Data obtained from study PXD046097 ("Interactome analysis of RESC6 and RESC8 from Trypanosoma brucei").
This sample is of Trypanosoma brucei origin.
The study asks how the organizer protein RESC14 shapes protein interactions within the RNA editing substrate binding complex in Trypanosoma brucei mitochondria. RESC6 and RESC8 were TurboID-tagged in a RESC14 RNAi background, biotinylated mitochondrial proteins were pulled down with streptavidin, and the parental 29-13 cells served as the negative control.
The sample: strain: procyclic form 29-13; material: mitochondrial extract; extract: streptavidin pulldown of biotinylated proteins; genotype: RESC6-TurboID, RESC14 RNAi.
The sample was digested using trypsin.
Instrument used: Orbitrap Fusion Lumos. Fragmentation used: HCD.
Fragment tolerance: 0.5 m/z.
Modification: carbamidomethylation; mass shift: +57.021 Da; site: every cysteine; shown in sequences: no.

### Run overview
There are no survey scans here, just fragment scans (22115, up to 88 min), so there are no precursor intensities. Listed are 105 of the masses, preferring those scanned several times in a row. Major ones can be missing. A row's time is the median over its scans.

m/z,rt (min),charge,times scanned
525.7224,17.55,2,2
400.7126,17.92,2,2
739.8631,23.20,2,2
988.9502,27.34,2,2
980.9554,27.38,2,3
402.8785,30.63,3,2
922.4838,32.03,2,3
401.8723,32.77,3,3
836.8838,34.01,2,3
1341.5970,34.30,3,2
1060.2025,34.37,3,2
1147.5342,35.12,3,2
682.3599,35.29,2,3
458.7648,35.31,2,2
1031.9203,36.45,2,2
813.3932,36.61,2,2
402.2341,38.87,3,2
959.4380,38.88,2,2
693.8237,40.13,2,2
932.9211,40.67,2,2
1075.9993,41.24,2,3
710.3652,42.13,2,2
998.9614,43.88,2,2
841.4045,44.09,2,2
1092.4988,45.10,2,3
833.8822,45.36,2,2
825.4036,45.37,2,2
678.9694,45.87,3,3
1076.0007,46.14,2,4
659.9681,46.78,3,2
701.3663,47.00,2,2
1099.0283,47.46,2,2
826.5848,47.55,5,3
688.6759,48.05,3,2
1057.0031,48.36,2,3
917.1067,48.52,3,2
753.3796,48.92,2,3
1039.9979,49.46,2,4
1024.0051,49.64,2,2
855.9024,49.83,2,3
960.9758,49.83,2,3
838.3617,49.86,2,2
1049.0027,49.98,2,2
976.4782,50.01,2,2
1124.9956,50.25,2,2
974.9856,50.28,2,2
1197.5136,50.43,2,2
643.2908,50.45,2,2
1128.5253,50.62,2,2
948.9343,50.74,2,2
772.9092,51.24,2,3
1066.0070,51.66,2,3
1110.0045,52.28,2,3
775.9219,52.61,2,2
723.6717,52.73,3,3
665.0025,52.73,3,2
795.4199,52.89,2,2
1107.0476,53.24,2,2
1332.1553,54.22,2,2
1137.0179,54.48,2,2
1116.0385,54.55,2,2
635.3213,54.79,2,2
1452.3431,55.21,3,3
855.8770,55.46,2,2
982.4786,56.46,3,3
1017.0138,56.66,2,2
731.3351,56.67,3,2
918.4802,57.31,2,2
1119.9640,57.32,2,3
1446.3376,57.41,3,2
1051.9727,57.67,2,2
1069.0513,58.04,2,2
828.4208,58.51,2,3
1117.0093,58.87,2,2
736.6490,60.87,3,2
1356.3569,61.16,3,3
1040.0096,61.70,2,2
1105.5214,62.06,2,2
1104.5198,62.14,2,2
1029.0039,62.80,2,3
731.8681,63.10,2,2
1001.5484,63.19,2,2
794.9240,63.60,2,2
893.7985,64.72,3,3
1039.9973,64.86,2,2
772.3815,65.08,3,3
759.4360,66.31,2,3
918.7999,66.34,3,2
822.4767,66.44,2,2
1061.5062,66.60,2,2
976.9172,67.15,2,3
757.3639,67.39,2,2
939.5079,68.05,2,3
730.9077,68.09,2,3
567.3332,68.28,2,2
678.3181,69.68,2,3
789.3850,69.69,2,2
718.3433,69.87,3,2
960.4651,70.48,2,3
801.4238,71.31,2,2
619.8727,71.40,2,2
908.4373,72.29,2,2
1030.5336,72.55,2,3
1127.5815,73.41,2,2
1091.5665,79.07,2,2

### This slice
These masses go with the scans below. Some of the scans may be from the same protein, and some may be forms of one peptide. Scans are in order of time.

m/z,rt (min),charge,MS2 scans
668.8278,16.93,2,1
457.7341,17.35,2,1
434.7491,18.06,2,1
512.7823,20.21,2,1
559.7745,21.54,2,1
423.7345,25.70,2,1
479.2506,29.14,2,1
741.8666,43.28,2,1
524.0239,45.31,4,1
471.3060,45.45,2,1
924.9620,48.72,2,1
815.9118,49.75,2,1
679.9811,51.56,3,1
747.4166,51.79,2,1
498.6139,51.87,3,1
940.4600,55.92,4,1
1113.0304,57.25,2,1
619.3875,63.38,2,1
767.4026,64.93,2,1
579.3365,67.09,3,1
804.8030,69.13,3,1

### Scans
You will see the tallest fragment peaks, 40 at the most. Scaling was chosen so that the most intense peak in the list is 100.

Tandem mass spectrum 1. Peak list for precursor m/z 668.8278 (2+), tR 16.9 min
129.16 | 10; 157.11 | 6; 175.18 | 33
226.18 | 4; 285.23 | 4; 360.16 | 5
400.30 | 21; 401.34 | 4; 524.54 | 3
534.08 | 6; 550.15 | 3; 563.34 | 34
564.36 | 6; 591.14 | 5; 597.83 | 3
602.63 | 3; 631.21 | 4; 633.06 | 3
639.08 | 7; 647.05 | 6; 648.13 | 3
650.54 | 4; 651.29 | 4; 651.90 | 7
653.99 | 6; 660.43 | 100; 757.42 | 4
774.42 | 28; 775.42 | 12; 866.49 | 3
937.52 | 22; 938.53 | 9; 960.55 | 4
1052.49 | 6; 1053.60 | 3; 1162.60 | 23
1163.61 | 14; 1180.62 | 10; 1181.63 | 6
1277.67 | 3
Assignment: RKDATSDSVSDR (0.99)
Matched peaks: {"129.16": "a1", "157.11": "y1-H2O", "175.18": "y1", "285.23": "b2", "360.16": "y3-NH3", "400.30": "b3", "401.34": "b3 iso1", "563.34": "y5", "564.36": "y5 iso1", "757.42": "b7-NH3", "774.42": "b7", "775.42": "b7 iso1", "866.49": "y8", "937.52": "y9", "938.53": "y9 iso1", "960.55": "b9", "1052.49": "y10", "1053.60": "y10 iso1", "1162.60": "b11", "1180.62": "y11", "1181.63": "y11 iso1"}

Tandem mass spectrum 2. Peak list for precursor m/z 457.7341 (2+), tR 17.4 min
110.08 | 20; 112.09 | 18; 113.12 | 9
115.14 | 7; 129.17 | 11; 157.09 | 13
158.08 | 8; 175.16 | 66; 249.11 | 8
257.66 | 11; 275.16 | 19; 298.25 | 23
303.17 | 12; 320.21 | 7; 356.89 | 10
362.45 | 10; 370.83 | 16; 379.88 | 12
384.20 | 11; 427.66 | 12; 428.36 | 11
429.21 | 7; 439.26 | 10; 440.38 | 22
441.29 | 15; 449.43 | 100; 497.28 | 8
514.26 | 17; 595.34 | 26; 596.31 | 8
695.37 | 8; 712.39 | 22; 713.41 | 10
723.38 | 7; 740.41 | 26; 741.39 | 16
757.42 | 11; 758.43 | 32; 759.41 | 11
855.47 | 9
Assignment: RYHGPER (0.70)
Matched peaks: {"110.08": "H immonium", "129.17": "a1", "157.09": "y1-H2O", "175.16": "y1", "257.66": "b4 2+", "298.25": "y5 2+", "303.17": "b2-NH3", "320.21": "b2", "370.83": "b6 2+ or y6-H2O 2+", "379.88": "y6 2+", "384.20": "y3-NH3", "439.26": "b3-H2O", "497.28": "b4-NH3", "514.26": "b4", "595.34": "y5", "596.31": "y5 iso1", "712.39": "a6", "723.38": "b6-NH3", "740.41": "b6", "758.43": "y6", "759.41": "y6 iso1"}

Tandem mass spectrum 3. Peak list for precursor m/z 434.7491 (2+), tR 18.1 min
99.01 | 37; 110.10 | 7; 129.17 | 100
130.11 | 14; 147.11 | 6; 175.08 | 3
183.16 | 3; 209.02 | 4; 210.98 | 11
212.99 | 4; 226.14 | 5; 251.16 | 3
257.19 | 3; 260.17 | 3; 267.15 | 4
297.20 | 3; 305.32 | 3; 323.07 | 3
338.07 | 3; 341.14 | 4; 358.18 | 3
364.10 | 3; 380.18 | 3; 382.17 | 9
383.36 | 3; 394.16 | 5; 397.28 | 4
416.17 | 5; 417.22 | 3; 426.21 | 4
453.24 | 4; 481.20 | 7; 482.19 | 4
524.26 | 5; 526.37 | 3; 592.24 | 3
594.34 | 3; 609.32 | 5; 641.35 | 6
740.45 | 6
Assignment: KVDEHIK (0.99)
Matched peaks: {"110.10": "H immonium", "129.17": "y1-H2O", "147.11": "y1", "210.98": "b2-NH3", "260.17": "y2", "397.28": "y3", "526.37": "y4", "592.24": "b5-NH3", "609.32": "b5", "641.35": "y5", "740.45": "y6"}

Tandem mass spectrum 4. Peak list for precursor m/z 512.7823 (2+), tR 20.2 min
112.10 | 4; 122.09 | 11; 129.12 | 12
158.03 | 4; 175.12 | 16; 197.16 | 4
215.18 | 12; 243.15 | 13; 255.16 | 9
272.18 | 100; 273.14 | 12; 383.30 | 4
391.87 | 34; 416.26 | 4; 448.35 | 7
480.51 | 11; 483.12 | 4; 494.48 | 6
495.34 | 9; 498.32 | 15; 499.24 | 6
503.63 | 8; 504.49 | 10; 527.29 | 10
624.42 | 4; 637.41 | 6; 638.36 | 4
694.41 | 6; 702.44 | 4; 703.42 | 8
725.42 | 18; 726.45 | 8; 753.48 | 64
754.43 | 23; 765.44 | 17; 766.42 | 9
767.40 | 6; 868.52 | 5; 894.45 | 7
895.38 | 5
Assignment: LEAGRPEPR (0.99)
Matched peaks: {"158.03": "y1-NH3", "175.12": "y1", "215.18": "a2", "243.15": "b2", "255.16": "y2-NH3", "272.18": "y2", "391.87": "y7 2+", "498.32": "y4", "499.24": "y4 iso1", "527.29": "b5", "624.42": "b6", "637.41": "y5-NH3", "694.41": "y6-NH3", "725.42": "a7", "753.48": "b7", "754.43": "b7 iso1", "765.44": "y7-NH3", "766.42": "y7-NH3 iso1", "894.45": "y8-NH3", "895.38": "y8-NH3 iso1"}

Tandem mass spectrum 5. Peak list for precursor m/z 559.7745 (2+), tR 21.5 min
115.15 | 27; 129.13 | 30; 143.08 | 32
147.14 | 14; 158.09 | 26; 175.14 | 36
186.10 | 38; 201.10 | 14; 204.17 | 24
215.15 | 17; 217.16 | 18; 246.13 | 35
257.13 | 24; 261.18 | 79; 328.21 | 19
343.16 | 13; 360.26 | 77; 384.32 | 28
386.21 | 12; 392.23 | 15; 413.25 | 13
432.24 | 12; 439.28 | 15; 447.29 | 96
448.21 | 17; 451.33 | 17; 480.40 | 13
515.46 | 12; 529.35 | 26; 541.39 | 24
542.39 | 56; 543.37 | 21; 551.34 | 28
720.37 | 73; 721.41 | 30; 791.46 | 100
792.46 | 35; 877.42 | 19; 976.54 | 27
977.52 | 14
Assignment: AAGQACISANR (0.99)
Matched peaks: {"115.15": "a2", "143.08": "b2", "158.09": "y1-NH3", "175.14": "y1", "328.21": "b4", "343.16": "y3-NH3", "360.26": "y3", "447.29": "y4", "448.21": "y4 iso1", "451.33": "y8-H2O 2+", "515.46": "y10-H2O 2+", "720.37": "y6", "721.41": "y6 iso1", "791.46": "y7", "792.46": "y7 iso1", "976.54": "y9", "977.52": "y9 iso1"}

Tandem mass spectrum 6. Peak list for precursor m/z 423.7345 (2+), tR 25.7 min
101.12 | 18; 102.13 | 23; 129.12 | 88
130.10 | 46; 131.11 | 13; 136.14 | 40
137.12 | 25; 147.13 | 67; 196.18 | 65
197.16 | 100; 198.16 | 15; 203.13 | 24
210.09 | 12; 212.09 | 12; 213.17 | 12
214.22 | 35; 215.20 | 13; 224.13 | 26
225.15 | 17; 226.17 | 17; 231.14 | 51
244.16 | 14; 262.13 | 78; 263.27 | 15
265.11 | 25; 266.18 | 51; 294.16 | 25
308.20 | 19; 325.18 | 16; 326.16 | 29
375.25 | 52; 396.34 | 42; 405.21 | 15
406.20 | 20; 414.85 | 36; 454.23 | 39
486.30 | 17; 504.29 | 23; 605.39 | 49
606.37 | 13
Assignment: QITEIDK (0.99)
Matched peaks: {"101.12": "a1", "129.12": "y1-H2O", "147.13": "y1", "214.22": "a2", "224.13": "b2-H2O", "244.16": "y2-H2O", "262.13": "y2", "325.18": "b3-H2O", "326.16": "b3-NH3", "375.25": "y3", "414.85": "precursor-H2O 2+", "454.23": "b4-H2O", "486.30": "y4-H2O", "504.29": "y4", "605.39": "y5", "606.37": "y5 iso1"}

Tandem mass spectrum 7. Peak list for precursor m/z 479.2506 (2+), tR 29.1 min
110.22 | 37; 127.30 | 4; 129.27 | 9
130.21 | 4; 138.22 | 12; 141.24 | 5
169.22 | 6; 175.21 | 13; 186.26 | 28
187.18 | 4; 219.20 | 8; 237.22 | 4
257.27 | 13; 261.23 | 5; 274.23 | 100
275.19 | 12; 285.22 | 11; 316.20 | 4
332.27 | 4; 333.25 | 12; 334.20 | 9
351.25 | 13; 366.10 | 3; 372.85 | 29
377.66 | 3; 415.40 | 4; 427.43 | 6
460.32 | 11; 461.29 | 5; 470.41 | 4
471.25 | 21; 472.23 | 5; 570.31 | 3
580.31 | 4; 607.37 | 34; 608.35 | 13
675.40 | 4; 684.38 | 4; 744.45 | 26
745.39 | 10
Assignment: NVHFADVR (0.99)
Matched peaks: {"110.22": "H immonium", "175.21": "y1", "186.26": "a2", "257.27": "y2-NH3", "274.23": "y2", "285.22": "b5 2+", "333.25": "b3-H2O", "351.25": "b3", "372.85": "y6 2+", "460.32": "y4", "607.37": "y5", "608.35": "y5 iso1", "684.38": "b6", "744.45": "y6", "745.39": "y6 iso1"}

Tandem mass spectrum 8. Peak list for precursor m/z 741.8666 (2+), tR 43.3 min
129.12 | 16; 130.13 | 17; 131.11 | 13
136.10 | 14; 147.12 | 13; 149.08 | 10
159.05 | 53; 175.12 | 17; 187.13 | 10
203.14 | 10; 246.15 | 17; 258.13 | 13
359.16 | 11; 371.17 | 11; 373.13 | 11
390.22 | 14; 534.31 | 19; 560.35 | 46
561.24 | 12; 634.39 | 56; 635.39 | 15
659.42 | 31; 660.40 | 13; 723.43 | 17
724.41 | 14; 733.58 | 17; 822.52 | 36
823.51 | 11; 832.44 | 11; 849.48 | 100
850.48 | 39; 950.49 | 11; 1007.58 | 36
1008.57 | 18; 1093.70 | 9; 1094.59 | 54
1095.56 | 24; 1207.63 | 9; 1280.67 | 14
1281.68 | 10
Assignment: RYVDVTDPFNEK (0.99)
Matched peaks: {"129.12": "a1 or y1-H2O", "130.13": "y1-NH3", "136.10": "Y immonium", "147.12": "y1", "258.13": "y2-H2O", "390.22": "y3", "534.31": "b4", "634.39": "y5", "635.39": "y5 iso1", "832.44": "b7-NH3 or y7-H2O", "849.48": "b7", "850.48": "y7", "1093.70": "b9", "1207.63": "b10"}

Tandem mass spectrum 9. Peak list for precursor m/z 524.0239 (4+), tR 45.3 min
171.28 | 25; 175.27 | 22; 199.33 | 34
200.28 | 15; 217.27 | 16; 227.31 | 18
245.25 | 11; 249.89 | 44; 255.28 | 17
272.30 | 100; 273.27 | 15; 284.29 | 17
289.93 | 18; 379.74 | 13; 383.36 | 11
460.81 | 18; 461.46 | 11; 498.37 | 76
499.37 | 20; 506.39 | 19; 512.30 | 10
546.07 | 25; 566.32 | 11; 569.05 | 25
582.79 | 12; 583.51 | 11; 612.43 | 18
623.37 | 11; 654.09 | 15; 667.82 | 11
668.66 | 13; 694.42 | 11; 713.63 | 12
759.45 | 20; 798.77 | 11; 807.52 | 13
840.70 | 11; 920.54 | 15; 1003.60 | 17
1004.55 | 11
Assignment: AVIIQYHHQPFFNPEPR (0.99)
Matched peaks: {"171.28": "b2", "175.27": "y1", "199.33": "b4 2+", "249.89": "y4 2+", "255.28": "y2-NH3", "272.30": "y2", "284.29": "b3", "498.37": "y4", "499.37": "y4 iso1", "546.07": "b9 2+", "566.32": "y9 2+ or y13 3+", "612.43": "y5", "667.82": "b11 2+", "694.42": "y11-H2O 2+", "759.45": "y6", "798.77": "b13 2+", "807.52": "b7-H2O", "1003.60": "y8", "1004.55": "y8 iso1"}

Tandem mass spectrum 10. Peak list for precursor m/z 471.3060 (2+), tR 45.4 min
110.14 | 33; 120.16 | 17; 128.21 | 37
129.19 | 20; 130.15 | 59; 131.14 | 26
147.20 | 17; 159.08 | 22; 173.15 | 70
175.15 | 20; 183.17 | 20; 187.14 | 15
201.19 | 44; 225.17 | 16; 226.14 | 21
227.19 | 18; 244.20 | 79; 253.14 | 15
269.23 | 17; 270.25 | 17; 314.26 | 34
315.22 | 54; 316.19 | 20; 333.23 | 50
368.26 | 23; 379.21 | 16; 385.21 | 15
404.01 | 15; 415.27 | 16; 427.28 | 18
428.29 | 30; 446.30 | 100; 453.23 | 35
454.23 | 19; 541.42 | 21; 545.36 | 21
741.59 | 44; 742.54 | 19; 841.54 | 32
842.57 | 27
Assignment: VTSLLIAPK (0.99)
Matched peaks: {"130.15": "y1-NH3", "147.20": "y1", "173.15": "a2", "183.17": "b2-H2O", "201.19": "b2", "226.14": "y2-H2O", "244.20": "y2", "270.25": "b3-H2O", "315.22": "y3", "428.29": "y4", "541.42": "y5", "741.59": "y7", "742.54": "y7 iso1", "842.57": "y8"}

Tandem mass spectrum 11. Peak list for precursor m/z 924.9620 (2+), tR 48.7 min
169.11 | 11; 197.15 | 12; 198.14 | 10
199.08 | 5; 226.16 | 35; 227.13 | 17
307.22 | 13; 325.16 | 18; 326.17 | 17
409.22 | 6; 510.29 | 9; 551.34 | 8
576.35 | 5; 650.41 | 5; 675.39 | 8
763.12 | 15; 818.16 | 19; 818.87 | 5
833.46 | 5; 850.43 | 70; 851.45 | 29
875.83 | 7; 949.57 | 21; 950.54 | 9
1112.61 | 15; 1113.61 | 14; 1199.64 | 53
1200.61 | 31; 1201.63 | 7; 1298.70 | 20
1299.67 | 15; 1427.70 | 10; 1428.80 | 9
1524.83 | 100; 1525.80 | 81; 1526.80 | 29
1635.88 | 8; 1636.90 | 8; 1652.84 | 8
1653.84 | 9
Assignment: VPQPEVSYVPNETSFR (0.99)
Matched peaks: {"169.11": "a2", "197.15": "b2", "307.22": "b3-H2O", "325.16": "b3", "409.22": "y3", "510.29": "y4", "551.34": "b5", "650.41": "b6", "763.12": "y13 2+", "818.16": "y14-H2O 2+", "833.46": "y7-NH3", "850.43": "y7", "851.45": "y7 iso1", "875.83": "y15 2+", "949.57": "y8", "950.54": "y8 iso1", "1112.61": "y9", "1199.64": "y10", "1200.61": "y10 iso1", "1298.70": "y11", "1299.67": "y11 iso1", "1427.70": "y12", "1428.80": "y12 iso1", "1524.83": "y13", "1525.80": "y13 iso1", "1635.88": "y14-NH3", "1636.90": "y14-NH3 iso1", "1652.84": "y14", "1653.84": "y14 iso1"}

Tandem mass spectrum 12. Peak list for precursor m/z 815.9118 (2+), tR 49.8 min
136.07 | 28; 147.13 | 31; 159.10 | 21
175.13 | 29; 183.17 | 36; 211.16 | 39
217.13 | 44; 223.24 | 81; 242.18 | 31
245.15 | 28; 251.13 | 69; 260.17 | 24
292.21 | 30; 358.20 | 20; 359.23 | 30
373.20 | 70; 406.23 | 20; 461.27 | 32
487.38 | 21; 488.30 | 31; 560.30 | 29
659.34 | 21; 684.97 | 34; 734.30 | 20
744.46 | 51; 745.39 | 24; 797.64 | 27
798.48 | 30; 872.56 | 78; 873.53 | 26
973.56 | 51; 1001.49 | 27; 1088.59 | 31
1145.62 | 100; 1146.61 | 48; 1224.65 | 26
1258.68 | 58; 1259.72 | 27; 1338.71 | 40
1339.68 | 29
Assignment: MLQLGDTPTADEALR (0.99)
Matched peaks: {"175.13": "y1", "217.13": "a2", "245.15": "b2", "359.23": "y3", "373.20": "b3", "487.38": "y9 2+", "488.30": "y4", "872.56": "y8", "873.53": "y8 iso1", "973.56": "y9", "1088.59": "y10", "1145.62": "y11", "1146.61": "y11 iso1", "1258.68": "y12", "1259.72": "y12 iso1"}

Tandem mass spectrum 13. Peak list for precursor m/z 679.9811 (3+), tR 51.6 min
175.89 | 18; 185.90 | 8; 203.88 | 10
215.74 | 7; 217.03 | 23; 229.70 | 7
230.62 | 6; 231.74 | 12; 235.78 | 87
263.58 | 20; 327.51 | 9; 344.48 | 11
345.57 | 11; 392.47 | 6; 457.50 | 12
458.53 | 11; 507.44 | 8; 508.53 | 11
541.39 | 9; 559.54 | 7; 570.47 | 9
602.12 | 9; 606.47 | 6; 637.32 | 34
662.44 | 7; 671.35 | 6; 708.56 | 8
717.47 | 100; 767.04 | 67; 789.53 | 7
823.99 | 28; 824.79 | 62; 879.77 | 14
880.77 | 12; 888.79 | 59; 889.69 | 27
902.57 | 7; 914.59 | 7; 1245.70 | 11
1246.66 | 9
Assignment: DFEDVCANFFERPVHR (0.90)
Matched peaks: {"392.47": "b3", "507.44": "b4", "508.53": "y4", "606.47": "b5", "637.32": "y10 2+", "823.99": "y13 2+", "879.77": "y14-H2O 2+", "888.79": "y14 2+", "1245.70": "b10", "1246.66": "b10 iso1"}

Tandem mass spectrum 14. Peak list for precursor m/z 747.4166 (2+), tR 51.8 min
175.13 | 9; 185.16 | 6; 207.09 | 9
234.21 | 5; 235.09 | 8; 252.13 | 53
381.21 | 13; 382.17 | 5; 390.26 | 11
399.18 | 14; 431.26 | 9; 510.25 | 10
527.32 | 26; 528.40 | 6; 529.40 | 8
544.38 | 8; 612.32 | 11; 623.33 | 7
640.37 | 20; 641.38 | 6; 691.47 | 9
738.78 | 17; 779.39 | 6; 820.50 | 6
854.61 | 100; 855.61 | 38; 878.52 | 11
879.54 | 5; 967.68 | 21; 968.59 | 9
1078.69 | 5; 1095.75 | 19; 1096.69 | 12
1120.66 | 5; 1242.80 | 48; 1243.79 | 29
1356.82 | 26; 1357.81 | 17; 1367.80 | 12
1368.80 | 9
Assignment: HNFQIPVEAIVAR (0.99)
Matched peaks: {"175.13": "y1", "234.21": "b2-H2O", "235.09": "b2-NH3", "252.13": "b2", "381.21": "b3-H2O", "399.18": "b3", "510.25": "b4-NH3", "527.32": "b4", "528.40": "b4 iso1", "529.40": "y5", "612.32": "a5", "623.33": "b5-NH3", "640.37": "b5", "738.78": "precursor-H2O 2+", "854.61": "y8", "855.61": "y8 iso1", "967.68": "y9", "968.59": "y9 iso1", "1078.69": "y10-NH3", "1095.75": "y10", "1096.69": "y10 iso1", "1242.80": "y11", "1243.79": "y11 iso1", "1356.82": "y12", "1357.81": "y12 iso1"}

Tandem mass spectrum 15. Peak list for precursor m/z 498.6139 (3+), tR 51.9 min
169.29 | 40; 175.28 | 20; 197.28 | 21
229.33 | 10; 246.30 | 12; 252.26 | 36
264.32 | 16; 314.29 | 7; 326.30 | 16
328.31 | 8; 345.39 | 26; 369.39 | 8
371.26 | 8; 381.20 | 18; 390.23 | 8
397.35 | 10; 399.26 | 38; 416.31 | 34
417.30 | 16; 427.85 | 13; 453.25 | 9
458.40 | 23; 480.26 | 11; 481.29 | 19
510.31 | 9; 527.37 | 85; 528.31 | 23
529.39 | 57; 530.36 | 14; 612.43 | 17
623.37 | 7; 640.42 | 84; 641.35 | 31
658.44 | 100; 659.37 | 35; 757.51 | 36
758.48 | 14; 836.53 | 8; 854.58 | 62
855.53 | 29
Same neutral mass as scan 14, at another charge and at about the same time. Recurring here: that scan's b2, b3, b4, b5, y1, y5 and y8.
Assignment: HNFQIPVEAIVAR (0.99)
Matched peaks: {"175.28": "y1", "246.30": "y2", "252.26": "b2", "264.32": "b4 2+", "328.31": "y3-NH3", "345.39": "y3", "369.39": "b6 2+", "371.26": "a3", "381.20": "b3-H2O", "399.26": "b3", "427.85": "y8 2+", "458.40": "y4", "527.37": "b4", "528.31": "b4 iso1", "529.39": "y5", "530.36": "y5 iso1", "612.43": "a5", "623.37": "b5-NH3", "640.42": "b5", "641.35": "b5 iso1", "658.44": "y6", "659.37": "y6 iso1", "757.51": "y7", "758.48": "y7 iso1", "836.53": "b7", "854.58": "y8", "855.53": "y8 iso1"}

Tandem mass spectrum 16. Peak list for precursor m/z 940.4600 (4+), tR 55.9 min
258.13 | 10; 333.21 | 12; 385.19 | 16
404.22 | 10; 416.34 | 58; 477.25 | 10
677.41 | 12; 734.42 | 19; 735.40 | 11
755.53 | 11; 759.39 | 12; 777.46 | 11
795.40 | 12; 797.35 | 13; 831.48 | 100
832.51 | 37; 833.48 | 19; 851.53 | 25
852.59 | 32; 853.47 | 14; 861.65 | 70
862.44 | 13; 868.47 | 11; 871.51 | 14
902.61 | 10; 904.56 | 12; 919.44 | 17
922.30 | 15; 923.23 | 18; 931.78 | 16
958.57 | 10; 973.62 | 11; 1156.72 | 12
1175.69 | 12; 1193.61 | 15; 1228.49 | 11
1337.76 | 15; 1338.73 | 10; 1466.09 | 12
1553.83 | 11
Assignment: SKPLASTSVVADFGLQEICEAHNESDAAPGSLSSGAR (0.90)
Matched peaks: {"416.34": "y9 2+", "477.25": "y5", "677.41": "y7", "734.42": "y8", "735.40": "y8 iso1", "755.53": "b8-NH3", "831.48": "y9", "832.51": "y9 iso1", "868.47": "y25 3+", "871.51": "b9", "902.61": "y10", "958.57": "y19 2+", "973.62": "y11", "1156.72": "b12", "1175.69": "y13", "1228.49": "b23 2+ or y24 2+"}

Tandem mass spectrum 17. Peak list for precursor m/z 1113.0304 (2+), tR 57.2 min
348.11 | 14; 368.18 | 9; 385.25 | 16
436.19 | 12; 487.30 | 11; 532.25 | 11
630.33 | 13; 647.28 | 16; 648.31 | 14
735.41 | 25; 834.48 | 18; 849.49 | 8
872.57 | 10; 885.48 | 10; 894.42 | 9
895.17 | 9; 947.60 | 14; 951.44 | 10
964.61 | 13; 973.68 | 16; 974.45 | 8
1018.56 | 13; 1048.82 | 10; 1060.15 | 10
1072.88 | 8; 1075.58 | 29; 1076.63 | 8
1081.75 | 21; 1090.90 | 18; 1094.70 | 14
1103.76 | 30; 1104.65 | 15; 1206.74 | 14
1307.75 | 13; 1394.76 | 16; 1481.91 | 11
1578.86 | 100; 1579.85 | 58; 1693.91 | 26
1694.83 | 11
Assignment: VGNNFDPSSTMGALVSSSAVER (0.99)
Matched peaks: {"368.18": "b4-NH3", "385.25": "b4", "532.25": "b5", "630.33": "b6-NH3", "647.28": "b6", "735.41": "y7", "834.48": "y8", "947.60": "y9", "1018.56": "y10", "1075.58": "y11", "1076.63": "y11 iso1", "1103.76": "precursor-H2O 2+", "1206.74": "y12", "1307.75": "y13", "1394.76": "y14", "1481.91": "y15", "1578.86": "y16", "1579.85": "y16 iso1", "1693.91": "y17", "1694.83": "y17 iso1"}

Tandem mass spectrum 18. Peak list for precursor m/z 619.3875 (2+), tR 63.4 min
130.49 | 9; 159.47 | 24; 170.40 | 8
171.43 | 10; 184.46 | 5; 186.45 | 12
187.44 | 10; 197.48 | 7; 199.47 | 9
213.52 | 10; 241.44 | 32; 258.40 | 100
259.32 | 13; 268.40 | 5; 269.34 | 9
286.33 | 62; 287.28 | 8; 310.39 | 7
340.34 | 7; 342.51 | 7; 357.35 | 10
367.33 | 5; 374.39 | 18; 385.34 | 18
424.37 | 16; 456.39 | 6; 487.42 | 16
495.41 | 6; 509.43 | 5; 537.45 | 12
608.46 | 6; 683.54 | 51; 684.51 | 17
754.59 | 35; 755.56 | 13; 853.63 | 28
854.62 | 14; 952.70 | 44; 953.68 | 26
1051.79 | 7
Assignment: WVVVAPVINIK (0.99)
Matched peaks: {"258.40": "a2", "268.40": "b2-H2O", "286.33": "b2", "342.51": "y6 2+", "357.35": "a3 or y3-NH3", "367.33": "b3-H2O", "374.39": "y3", "385.34": "b3", "456.39": "a4", "487.42": "y4", "537.45": "b5-H2O", "683.54": "y6", "684.51": "y6 iso1", "754.59": "y7", "755.56": "y7 iso1", "853.63": "y8", "854.62": "y8 iso1", "952.70": "y9", "953.68": "y9 iso1", "1051.79": "y10"}

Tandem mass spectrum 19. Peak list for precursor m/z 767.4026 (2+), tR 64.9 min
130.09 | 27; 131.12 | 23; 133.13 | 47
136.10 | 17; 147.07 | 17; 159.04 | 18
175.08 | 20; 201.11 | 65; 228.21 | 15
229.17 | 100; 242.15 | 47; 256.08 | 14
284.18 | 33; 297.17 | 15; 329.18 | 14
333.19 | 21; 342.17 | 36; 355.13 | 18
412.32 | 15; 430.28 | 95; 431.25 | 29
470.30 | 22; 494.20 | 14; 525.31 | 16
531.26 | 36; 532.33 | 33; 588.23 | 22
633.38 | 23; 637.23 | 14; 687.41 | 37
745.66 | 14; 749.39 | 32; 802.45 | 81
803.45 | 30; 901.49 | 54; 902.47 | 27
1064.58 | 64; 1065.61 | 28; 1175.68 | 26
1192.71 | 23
Assignment: DLLQYVDGVTPWK (0.99)
Matched peaks: {"130.09": "y1-NH3", "136.10": "Y immonium", "147.07": "y1", "159.04": "W immonium", "201.11": "a2", "229.17": "b2", "333.19": "y2", "342.17": "b3", "412.32": "y3-H2O", "430.28": "y3", "431.25": "y3 iso1", "470.30": "b4", "531.26": "y4", "633.38": "b5", "687.41": "y6", "802.45": "y7", "803.45": "y7 iso1", "901.49": "y8", "902.47": "y8 iso1", "1064.58": "y9", "1065.61": "y9 iso1", "1175.68": "y10-NH3", "1192.71": "y10"}

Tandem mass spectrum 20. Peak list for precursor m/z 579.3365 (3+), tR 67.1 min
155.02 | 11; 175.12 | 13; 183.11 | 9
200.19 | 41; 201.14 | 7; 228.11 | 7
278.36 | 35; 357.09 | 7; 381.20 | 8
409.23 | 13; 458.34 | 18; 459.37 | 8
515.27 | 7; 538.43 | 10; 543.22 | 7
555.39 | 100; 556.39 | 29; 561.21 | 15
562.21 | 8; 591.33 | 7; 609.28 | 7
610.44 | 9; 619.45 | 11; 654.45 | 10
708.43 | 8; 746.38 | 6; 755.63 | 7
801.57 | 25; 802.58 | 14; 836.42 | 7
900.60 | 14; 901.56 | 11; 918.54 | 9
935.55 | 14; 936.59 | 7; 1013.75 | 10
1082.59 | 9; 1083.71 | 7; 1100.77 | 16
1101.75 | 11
Assignment: NLN(+0.98)GVHSLVFVPGLLR (0.90)
Matched peaks: {"175.12": "y1", "200.19": "a2", "228.11": "b2", "278.36": "y5 2+", "458.34": "y4", "538.43": "y5-NH3", "555.39": "y5", "556.39": "y5 iso1", "591.33": "b11 2+", "610.44": "y11-H2O 2+", "619.45": "y11 2+", "654.45": "y6", "801.57": "y7", "802.58": "y7 iso1", "836.42": "b8", "900.60": "y8", "901.56": "y8 iso1", "918.54": "b9-NH3", "935.55": "b9", "936.59": "b9 iso1", "1013.75": "y9", "1082.59": "b10", "1100.77": "y10", "1101.75": "y10 iso1"}

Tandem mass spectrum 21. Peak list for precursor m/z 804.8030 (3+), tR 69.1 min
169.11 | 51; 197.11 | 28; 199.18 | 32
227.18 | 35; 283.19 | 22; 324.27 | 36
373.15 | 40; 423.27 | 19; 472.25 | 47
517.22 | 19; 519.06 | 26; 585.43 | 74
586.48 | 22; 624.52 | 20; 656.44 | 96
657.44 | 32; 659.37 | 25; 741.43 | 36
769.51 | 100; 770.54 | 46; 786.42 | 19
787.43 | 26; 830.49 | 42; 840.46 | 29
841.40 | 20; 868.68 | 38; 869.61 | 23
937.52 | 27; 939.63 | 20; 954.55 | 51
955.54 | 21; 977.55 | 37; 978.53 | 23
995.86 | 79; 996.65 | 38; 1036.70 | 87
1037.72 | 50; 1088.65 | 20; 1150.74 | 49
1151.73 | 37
Assignment: ILPVPPSTTEGAVNPAVLAIVPTR (0.99)
Matched peaks: {"199.18": "a2", "227.18": "b2", "324.27": "b3", "373.15": "y3", "423.27": "b4", "472.25": "y4", "519.06": "y10 2+", "585.43": "y5", "586.48": "y5 iso1", "656.44": "y6", "657.44": "y6 iso1", "769.51": "y7", "770.54": "y7 iso1", "787.43": "b8-H2O", "868.68": "y8", "869.61": "y8 iso1", "939.63": "y9", "995.86": "y20 2+", "1036.70": "y10", "1037.72": "y10 iso1", "1150.74": "y11", "1151.73": "y11 iso1"}

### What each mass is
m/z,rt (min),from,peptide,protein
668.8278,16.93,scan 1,RKDATSDSVSDR,Uncharacterized protein (Q38FW3)
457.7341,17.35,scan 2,RYHGPER (uncertain),"30M24.380, if the peptide is right"
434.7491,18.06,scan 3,KVDEHIK,Tb07.5F10.670
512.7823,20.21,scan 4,LEAGRPEPR,30M24.175
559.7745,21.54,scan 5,AAGQACISANR,"Aldehyde dehydrogenase, putative (Q38AY7)"
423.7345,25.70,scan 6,QITEIDK,30M24.380
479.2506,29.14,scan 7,NVHFADVR,Uncharacterized protein (Q38FW3)
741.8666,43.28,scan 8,RYVDVTDPFNEK,30M24.380
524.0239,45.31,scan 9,AVIIQYHHQPFFNPEPR,30M24.380
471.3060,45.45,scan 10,VTSLLIAPK,30M24.175
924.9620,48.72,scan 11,VPQPEVSYVPNETSFR,Uncharacterized protein (Q38FW3)
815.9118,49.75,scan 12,MLQLGDTPTADEALR,Tb08.30P3.50
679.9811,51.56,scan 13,DFEDVCANFFERPVHR,Uncharacterized protein (Q38FW3)
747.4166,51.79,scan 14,HNFQIPVEAIVAR,Uncharacterized protein (Q38FW3)
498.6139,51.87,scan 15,HNFQIPVEAIVAR,Uncharacterized protein (Q38FW3)
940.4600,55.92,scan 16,SKPLASTSVVADFGLQEICEAHNESDAAPGSLSSGAR,30M24.175
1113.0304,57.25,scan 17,VGNNFDPSSTMGALVSSSAVER,"Aldehyde dehydrogenase, putative (Q38AY7)"
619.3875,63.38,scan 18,WVVVAPVINIK,Uncharacterized protein (Q38FW3)
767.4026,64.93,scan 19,DLLQYVDGVTPWK,30M24.380
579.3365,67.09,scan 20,NLN(+0.98)GVHSLVFVPGLLR,Uncharacterized protein (Q38FW3)
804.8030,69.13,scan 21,ILPVPPSTTEGAVNPAVLAIVPTR,30M24.175

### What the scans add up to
- Scans 1, 7, 11, 13, 14, 15, 18 and 20: 7 peptides of Uncharacterized protein (Tb09.160.0760, Q38FW3). These scans cover residues 102-113, 121-136, 215-230, 238-261, 326-341 and 364-371 of its 407 residues.
- Scans 4, 10, 16 and 21: 4 peptides of Uncharacterized protein (30M24.175, Q586S4). These scans cover residues 143-179, 271-294, 408-416 and 700-708 of its 1340 residues.
- Scans 5 and 17: 2 peptides of Aldehyde dehydrogenase, putative (Tb10.70.0630, Q38AY7). These scans cover residues 363-373 and 397-418 of its 563 residues.
- Scans 6, 8, 9 and 19: 4 peptides of Uncharacterized protein (30M24.380, Q586P5). These scans cover residues 900-916, 964-975, 1004-1010 and 1098-1110 of its 1181 residues. Scan 2 may belong here too.